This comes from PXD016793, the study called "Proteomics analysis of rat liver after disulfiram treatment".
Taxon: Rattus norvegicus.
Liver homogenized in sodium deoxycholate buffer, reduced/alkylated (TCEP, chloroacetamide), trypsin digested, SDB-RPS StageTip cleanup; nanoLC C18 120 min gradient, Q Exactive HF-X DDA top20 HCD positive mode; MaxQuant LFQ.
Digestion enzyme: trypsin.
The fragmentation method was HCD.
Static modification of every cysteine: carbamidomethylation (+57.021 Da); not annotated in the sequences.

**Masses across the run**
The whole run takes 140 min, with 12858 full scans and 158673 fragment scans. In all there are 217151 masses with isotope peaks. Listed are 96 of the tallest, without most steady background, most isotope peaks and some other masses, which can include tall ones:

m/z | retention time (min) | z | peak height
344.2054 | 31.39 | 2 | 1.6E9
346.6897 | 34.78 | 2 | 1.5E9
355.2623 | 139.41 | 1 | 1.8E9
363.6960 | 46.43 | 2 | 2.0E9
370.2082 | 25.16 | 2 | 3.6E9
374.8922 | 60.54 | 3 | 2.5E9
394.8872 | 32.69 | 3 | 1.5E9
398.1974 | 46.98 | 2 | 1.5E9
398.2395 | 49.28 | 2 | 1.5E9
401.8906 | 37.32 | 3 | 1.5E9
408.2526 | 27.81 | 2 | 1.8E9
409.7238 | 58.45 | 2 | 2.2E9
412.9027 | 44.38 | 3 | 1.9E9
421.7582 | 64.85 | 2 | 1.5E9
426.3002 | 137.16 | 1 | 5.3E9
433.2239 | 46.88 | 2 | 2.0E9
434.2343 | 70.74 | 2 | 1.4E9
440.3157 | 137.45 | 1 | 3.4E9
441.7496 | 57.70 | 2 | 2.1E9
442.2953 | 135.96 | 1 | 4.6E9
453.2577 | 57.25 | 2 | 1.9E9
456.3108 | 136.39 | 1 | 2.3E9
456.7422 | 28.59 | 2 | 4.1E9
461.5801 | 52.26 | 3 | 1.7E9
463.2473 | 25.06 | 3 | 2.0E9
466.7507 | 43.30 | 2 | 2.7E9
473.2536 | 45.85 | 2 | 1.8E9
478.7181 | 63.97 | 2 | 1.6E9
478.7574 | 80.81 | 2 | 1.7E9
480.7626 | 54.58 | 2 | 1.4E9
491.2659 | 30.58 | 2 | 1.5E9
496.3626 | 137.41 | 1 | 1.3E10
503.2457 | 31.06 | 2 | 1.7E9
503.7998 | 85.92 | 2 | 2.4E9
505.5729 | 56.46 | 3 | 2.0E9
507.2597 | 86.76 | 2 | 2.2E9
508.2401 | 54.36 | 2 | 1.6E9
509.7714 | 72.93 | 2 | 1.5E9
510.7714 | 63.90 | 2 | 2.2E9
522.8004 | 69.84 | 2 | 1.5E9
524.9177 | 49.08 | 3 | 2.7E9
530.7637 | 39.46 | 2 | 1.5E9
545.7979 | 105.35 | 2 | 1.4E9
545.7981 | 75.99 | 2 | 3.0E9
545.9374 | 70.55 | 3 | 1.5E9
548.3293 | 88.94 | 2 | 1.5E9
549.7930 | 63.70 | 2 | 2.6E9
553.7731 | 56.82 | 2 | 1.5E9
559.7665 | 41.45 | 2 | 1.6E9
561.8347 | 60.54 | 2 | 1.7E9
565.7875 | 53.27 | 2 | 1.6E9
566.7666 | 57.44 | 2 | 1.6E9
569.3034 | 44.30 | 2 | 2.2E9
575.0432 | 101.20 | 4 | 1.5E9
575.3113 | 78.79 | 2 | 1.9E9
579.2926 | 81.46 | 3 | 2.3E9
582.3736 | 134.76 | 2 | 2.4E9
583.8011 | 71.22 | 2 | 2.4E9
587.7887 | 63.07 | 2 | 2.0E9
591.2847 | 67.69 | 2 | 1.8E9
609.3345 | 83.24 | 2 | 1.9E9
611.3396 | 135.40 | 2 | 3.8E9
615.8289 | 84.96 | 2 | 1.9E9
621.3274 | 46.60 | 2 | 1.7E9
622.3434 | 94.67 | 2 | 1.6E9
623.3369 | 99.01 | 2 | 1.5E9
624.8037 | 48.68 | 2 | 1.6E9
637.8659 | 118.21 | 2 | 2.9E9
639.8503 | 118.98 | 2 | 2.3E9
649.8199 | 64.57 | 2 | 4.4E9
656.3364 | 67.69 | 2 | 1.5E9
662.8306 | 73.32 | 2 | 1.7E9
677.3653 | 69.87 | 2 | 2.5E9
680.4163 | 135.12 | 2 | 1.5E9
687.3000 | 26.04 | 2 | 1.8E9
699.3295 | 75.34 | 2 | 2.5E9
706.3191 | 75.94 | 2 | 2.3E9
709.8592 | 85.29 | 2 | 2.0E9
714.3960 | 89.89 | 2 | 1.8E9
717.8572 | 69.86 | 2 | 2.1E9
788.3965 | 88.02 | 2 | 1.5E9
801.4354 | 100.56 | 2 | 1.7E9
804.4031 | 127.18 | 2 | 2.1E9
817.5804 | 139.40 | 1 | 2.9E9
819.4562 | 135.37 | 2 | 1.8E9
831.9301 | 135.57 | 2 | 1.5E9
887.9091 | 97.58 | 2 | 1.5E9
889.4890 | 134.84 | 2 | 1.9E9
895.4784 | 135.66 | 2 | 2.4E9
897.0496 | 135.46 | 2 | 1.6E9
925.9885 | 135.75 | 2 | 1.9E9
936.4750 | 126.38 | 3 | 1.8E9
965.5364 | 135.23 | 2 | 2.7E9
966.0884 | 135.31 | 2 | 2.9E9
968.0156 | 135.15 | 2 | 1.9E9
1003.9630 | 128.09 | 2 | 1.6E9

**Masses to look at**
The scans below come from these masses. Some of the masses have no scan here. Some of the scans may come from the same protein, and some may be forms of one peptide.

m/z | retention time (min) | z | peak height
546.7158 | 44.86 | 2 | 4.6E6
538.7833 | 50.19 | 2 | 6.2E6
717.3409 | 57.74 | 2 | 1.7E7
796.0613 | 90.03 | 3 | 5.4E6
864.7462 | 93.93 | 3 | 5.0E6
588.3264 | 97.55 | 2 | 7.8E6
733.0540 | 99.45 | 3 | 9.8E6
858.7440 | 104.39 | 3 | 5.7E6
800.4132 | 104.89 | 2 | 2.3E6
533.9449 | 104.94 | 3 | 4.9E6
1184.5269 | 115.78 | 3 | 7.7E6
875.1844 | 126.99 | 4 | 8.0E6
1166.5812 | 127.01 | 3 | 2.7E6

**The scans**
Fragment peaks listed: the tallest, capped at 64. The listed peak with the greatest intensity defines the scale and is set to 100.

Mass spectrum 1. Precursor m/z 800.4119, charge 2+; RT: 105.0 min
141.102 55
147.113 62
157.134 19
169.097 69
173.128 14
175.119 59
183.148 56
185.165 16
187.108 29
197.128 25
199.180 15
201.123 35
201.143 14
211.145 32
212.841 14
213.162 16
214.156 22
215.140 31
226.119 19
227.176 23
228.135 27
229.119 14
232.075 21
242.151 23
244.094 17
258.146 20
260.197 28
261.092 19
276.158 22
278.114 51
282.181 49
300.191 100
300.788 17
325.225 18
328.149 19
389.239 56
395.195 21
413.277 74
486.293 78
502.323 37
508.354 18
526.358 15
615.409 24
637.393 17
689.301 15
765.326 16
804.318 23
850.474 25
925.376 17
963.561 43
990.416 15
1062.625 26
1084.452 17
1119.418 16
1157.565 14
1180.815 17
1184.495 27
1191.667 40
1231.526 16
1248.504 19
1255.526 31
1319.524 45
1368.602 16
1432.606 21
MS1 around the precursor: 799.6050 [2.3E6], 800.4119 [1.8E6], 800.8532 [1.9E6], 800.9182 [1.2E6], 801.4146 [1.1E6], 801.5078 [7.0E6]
Likeliest peptide: GGYMEVINLHPEIK 99%
Fragment matches: 486.29 y4; 147.11 y1; 389.24 y3; 278.11 b3; 963.56 y8; 1191.67 y10; 260.20 y2; 1062.63 y9; 850.47 y7
Probably mixed in: APLAEEWDYMTM(+15.99)K (2+), giving 169.10 b2; 282.18 b3; 395.20 y3; 689.30 y5; 1319.52 y10; 1432.61 y11

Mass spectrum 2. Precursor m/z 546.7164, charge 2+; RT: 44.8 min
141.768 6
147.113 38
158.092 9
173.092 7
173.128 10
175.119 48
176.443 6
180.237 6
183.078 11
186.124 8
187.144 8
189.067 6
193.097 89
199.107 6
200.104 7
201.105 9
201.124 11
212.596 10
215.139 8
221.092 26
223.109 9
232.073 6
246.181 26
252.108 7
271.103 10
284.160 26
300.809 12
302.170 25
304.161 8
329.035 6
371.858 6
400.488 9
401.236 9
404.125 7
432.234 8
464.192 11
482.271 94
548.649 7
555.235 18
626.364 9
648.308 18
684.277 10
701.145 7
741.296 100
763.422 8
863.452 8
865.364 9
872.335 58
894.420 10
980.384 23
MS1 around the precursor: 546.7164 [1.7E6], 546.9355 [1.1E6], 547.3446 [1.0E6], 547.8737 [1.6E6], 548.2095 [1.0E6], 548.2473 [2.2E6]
Likeliest peptide: GYMGECGYR 90%
Fragment matches: 741.30 y6; 193.10 a2; 872.34 y7; 175.12 y1; 221.09 b2; 555.24 y4; 684.28 y5; 158.09 y1-NH3; 404.13 internal GECG

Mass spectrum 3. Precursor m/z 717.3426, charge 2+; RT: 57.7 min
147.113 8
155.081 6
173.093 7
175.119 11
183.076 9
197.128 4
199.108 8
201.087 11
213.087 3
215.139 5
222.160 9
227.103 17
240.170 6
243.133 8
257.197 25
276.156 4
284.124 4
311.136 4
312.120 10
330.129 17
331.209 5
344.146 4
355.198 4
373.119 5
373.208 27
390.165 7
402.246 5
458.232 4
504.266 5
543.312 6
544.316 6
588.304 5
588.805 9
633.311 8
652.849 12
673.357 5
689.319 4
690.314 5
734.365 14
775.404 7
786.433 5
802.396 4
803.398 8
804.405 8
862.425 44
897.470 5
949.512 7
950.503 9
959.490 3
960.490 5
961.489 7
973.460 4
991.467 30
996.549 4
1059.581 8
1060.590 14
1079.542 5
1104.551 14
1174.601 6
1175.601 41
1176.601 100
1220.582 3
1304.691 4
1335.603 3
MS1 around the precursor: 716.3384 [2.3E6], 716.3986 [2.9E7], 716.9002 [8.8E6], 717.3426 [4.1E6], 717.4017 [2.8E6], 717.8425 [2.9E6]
Likeliest peptide: EAELEGATEETVR 99%
Fragment matches: 862.43 y8; 991.47 y9; 330.13 b3; 1104.55 y10; 734.37 y6; 175.12 y1; 201.09 b2; 312.12 b3-H2O; 183.08 b2-H2O; 173.09 a2; 973.46 y9-H2O

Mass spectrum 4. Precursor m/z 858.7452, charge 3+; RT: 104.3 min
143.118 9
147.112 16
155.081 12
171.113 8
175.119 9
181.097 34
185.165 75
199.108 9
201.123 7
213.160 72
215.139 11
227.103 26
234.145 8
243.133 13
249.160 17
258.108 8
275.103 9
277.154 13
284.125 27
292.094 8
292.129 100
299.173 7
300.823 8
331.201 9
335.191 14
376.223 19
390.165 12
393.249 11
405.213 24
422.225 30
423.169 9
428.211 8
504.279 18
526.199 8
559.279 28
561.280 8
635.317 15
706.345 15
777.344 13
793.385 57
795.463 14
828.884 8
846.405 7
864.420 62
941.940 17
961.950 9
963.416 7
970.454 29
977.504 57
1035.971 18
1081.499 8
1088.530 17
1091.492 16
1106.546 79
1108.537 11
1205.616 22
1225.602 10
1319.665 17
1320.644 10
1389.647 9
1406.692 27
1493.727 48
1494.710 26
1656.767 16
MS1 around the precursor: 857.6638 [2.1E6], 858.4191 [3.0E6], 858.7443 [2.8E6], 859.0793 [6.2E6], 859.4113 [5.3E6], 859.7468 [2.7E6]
Likeliest peptide: VLYQMGPEYSSNVELASFHSTSK 99%
Fragment matches: 292.13 internal YQ; 1106.55 y10; 185.17 a2; 213.16 b2; 864.42 y8; 977.50 y9; 793.39 y7; 1493.73 y14; 422.23 y4; 970.45 y18^2; 559.28 y5; 1406.69 y13; 284.13 internal GPE; 227.10 internal PE; 405.21 internal LYQ; 1205.62 y11; 376.22 b3; 1035.97 y19^2; 504.28 b4; 1319.67 y12; 941.94 y17^2; 249.16 internal LY-CO; 1088.53 y10-H2O; 1656.77 y15; 1091.49 y20-NH3^2; 147.11 y1; 706.35 y6; 635.32 b5; 335.19 y3; 277.15 internal LY; 243.13 internal EL; 155.08 internal GP; 390.17 internal PEY; 215.14 internal EL-CO; 423.17 internal YQM; 1389.65 y13-NH3; 199.11 internal PE-CO; 961.95 y18-NH3^2; 1081.50 b9; 828.88 y15^2; 234.15 y2; 846.41 y8-H2O

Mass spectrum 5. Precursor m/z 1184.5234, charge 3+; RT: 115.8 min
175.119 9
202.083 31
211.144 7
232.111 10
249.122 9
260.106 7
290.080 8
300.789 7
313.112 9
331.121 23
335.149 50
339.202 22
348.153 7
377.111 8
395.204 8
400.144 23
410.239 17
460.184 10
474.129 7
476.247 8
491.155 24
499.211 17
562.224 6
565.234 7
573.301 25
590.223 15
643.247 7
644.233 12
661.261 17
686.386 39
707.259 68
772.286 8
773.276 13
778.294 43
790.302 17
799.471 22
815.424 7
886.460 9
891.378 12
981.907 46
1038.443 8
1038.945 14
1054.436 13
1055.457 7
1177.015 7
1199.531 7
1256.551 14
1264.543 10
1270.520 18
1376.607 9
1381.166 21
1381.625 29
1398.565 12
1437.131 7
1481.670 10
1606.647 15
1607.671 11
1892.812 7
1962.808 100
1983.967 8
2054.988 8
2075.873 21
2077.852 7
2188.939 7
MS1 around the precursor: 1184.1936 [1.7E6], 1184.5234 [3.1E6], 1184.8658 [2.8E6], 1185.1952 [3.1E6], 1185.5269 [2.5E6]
Likeliest peptide: none found

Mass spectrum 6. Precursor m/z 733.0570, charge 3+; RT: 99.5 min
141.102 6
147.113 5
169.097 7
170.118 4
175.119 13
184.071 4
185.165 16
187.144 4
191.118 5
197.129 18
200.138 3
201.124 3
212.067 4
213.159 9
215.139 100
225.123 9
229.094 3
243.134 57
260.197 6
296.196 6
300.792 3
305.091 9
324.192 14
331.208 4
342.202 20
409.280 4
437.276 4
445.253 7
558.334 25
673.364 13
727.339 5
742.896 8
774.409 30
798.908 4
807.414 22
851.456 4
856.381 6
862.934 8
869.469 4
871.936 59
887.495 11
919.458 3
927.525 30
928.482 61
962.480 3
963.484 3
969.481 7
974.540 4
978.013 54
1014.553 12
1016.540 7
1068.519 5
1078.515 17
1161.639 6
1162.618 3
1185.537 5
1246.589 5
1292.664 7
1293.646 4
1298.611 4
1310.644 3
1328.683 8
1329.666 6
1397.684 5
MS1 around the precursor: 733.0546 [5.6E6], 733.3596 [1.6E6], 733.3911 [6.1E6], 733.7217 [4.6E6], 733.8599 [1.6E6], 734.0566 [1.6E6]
Likeliest peptide: EIVIEERPSQELTDLNGVR 99%
Fragment matches: 215.14 a2; 928.48 y16^2; 871.94 y15^2; 243.13 b2; 978.01 y17^2; 774.41 y7; 558.33 y5; 807.41 y14^2; 342.20 b3; 185.17 internal IV-CO; 324.19 b3-H2O; 673.36 y6; 175.12 y1; 887.50 y8; 225.12 b2-H2O; 213.16 internal IV; 862.93 y15-H2O^2; 1328.68 y12; 742.90 y13^2; 1292.66 b11-H2O; 445.25 y4; 1016.54 y9; 798.91 y14-NH3^2; 437.28 b4-H2O; 1293.65 b11-NH3; 851.46 b7-H2O; 331.21 y3; 869.47 b7; 1310.64 b11; 962.48 b17^2

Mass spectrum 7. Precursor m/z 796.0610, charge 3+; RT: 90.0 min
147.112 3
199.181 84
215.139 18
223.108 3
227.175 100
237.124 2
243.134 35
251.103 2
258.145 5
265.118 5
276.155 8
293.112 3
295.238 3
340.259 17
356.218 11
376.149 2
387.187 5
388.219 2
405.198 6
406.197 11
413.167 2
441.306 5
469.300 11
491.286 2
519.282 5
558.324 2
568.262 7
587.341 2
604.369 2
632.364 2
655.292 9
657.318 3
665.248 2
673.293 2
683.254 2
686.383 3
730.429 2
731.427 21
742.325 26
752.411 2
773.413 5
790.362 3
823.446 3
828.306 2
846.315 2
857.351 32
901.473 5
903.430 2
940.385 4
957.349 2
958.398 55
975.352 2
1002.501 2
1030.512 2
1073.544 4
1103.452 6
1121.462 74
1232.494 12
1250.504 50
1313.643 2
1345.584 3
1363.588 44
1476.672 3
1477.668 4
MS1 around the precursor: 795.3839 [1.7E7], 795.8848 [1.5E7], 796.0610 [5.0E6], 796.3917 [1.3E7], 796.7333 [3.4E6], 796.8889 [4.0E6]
Likeliest peptide: YSPAYAHLVAPGEEGASGAGLGPSK 90%
Fragment matches: 773.41 y9; 901.47 y11; 1073.54 b10; 223.11 a2; 686.38 y8; 147.11 y1; 657.32 y15^2; 388.22 y4; 558.32 y6; 1313.64 y15; 903.43 b8; 1002.50 b9; 1030.51 y12; 251.10 b2
Probably mixed in: LLLEYTDSSYEEK (2+), giving 227.18 b2; 276.16 y2; 340.26 b3; 405.20 y3; 469.30 b4; 568.26 y4; 632.36 b5; 655.29 y5; 742.33 y6; 857.35 y7; 958.40 y8; 1121.46 y9; 1250.50 y10; 1363.59 y11; 1476.67 y12

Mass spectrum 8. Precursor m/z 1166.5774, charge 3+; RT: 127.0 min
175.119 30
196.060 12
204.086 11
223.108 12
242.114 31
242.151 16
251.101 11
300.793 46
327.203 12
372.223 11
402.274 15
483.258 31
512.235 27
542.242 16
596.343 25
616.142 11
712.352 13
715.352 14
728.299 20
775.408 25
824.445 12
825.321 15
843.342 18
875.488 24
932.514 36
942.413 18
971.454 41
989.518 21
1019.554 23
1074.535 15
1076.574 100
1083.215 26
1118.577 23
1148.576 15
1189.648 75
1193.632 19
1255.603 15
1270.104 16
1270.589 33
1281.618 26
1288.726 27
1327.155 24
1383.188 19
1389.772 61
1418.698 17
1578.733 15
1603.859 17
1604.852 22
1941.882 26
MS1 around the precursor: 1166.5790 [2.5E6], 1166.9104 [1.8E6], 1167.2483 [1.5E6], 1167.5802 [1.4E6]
Likeliest peptide: YSPGSLQILDQLQLPEHCHYETLSSVQQAR 90%
Fragment matches: 971.45 y16^2; 242.11 internal SPG; 483.26 internal PGSLQ; 175.12 y1; 1941.88 y16; 1083.22 y28^3; 775.41 y7; 596.34 internal PGSLQI; 1118.58 y10; 989.52 y9; 1383.19 y23^2; 1418.70 y12; 1270.10 y21^2; 1578.73 y13; 1074.54 b10; 1148.58 y19^2; 715.35 b7-H2O; 223.11 a2; 251.10 b2

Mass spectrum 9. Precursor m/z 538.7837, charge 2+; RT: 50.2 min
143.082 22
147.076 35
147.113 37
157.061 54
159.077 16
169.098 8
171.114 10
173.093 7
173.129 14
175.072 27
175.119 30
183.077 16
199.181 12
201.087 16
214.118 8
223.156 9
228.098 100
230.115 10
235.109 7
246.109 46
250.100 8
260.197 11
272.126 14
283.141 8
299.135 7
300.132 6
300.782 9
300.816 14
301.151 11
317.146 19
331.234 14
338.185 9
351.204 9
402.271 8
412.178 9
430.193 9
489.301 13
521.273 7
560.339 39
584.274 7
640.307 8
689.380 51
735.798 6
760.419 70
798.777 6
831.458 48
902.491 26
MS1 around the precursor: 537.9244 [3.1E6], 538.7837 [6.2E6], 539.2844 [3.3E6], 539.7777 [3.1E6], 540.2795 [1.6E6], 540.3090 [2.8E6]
Likeliest peptide: SSAAAEASAALK 99%
Fragment matches: 228.10 b3-H2O; 760.42 y8; 157.06 b2-H2O; 689.38 y7; 831.46 y9; 246.11 b3; 560.34 y6; 147.11 y1; 147.08 a2; 175.07 b2; 902.49 y10; 143.08 internal AA; 317.15 b4; 183.08 internal AE-H2O; 159.08 internal SA; 201.09 internal AE; 272.13 internal AAE; 331.23 y3; 489.30 y5; 260.20 y2; 301.15 internal SAAA; 230.12 internal SAA; 402.27 y4; 214.12 internal AAA; 173.09 internal AE-CO; 299.14 b4-H2O

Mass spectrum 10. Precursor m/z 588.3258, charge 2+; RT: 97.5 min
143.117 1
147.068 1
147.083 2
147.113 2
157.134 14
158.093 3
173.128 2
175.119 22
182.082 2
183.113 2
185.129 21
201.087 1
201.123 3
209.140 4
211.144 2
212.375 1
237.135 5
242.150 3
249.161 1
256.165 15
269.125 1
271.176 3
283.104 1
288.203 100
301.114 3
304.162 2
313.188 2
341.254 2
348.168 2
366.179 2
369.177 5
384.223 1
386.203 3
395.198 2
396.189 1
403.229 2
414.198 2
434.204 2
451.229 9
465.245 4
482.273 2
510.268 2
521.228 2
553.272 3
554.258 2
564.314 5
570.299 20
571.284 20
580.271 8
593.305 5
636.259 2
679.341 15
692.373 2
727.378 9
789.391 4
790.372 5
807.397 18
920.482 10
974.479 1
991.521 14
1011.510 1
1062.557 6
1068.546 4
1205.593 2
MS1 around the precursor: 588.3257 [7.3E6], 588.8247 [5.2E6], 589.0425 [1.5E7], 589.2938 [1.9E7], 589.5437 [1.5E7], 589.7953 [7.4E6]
Likeliest peptide: LAALQVEFER 99%
Fragment matches: 175.12 y1; 185.13 b2; 807.40 y6; 679.34 y5; 256.17 b3; 157.13 a2; 991.52 y8; 920.48 y7; 451.23 y3; 580.27 y4; 1062.56 y9; 790.37 y6-NH3; 789.39 y6-H2O; 158.09 y1-NH3; 242.15 internal LQ; 313.19 internal ALQ; 304.16 y2; 434.20 y3-NH3; 395.20 y6-H2O^2; 384.22 internal AALQ
Probably mixed in: HVEVQVFGDHHGNAVYLFER (4+), giving 237.14 b2; 366.18 b3; 465.25 b4; 564.31 y4; 593.31 b5; 692.37 b6; 727.38 y5; 1068.55 y9

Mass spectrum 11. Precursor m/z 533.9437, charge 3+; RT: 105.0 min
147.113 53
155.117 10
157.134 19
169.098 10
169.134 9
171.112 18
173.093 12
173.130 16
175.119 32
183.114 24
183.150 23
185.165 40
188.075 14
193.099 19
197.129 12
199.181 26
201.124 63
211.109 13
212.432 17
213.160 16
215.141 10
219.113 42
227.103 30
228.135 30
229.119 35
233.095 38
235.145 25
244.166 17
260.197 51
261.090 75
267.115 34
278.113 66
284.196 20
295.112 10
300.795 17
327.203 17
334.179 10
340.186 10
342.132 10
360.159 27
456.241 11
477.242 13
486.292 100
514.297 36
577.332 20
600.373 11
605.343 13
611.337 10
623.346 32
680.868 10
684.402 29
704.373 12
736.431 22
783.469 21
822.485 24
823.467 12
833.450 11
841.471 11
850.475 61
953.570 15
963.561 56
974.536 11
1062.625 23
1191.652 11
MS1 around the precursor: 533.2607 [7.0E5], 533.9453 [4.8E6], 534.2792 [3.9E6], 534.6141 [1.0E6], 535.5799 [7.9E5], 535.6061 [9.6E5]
The same neutral mass as scan 1, at another charge and at about the same time. Shared peaks include scan 1's b3, y1, y2, y4, y7, y8, y9 and y10.
Likeliest peptide: GGYMEVINLHPEIK 99%
Fragment matches: 486.29 y4; 278.11 b3; 850.48 y7; 963.56 y8; 147.11 y1; 260.20 y2; 623.35 y5; 360.16 internal MEV; 1062.63 y9; 736.43 y6; 327.20 internal VIN; 477.24 internal LHPE; 605.34 y5-H2O; 456.24 internal EVIN; 833.45 y7-NH3; 1191.65 y10; 340.19 internal PEI

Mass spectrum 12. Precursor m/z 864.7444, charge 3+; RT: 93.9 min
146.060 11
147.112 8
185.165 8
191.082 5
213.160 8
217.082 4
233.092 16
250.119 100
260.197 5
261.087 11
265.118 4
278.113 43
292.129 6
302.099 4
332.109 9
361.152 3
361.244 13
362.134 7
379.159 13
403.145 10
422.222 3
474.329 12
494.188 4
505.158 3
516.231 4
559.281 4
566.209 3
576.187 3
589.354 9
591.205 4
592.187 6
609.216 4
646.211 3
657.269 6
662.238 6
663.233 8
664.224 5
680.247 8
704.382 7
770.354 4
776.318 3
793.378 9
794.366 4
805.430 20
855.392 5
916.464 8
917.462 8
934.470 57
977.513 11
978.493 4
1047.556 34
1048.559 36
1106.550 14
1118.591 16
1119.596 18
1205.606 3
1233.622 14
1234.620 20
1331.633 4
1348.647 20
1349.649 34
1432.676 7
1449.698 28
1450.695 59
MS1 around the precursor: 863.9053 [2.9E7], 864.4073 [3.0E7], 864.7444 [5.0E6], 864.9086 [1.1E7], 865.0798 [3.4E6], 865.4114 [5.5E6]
Likeliest peptide: VLYQM(+15.99)GPEYSSNVELASFHSTSK with an M+2 precursor 85%
Fragment matches: 1106.55 y10; 977.51 y9; 793.38 y7; 185.17 a2; 213.16 b2; 147.11 y1; 559.28 y5; 1205.61 y11; 422.22 y4

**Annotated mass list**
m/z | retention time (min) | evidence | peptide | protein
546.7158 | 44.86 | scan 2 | GYMGECGYR | Gpt2
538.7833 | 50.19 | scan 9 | SSAAAEASAALK | Gpt2
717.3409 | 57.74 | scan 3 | EAELEGATEETVR | Mri1
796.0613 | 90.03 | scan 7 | YSPAYAHLVAPGEEGASGAGLGPSK | Pex5
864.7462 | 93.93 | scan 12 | VLYQM(+15.99)GPEYSSNVELASFHSTSK with an M+2 precursor | Gpt2
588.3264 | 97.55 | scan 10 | LAALQVEFER | Pex5
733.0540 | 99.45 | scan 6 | EIVIEERPSQELTDLNGVR | Mri1
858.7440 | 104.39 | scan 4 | VLYQMGPEYSSNVELASFHSTSK | Gpt2
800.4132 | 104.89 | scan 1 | GGYMEVINLHPEIK | Gpt2
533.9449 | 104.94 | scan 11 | GGYMEVINLHPEIK | Gpt2
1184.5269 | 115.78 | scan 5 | unassigned | -
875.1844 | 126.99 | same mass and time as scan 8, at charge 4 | YSPGSLQILDQLQLPEHCHYETLSSVQQAR | Mri1
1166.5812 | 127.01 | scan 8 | YSPGSLQILDQLQLPEHCHYETLSSVQQAR | Mri1

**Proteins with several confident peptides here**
- Scans 1, 2, 4, 9, 11 and 12: 4 peptides of alanine transaminase (Gpt2, A0A0G2JV84). These scans cover residues 38-49 and 331-376 of its 535 residues.
- Scans 3, 6 and 8: 3 peptides of Methylthioribose-1-phosphate isomerase (Mri1, Q5HZE4). These scans cover residues 8-37, 110-122 and 294-312 of its 369 residues.
- Scans 7 and 10: 2 peptides of Peroxisomal targeting signal 1 receptor (Pex5, Q2M2R8). These scans cover residues 268-277 and 433-457 of its 640 residues.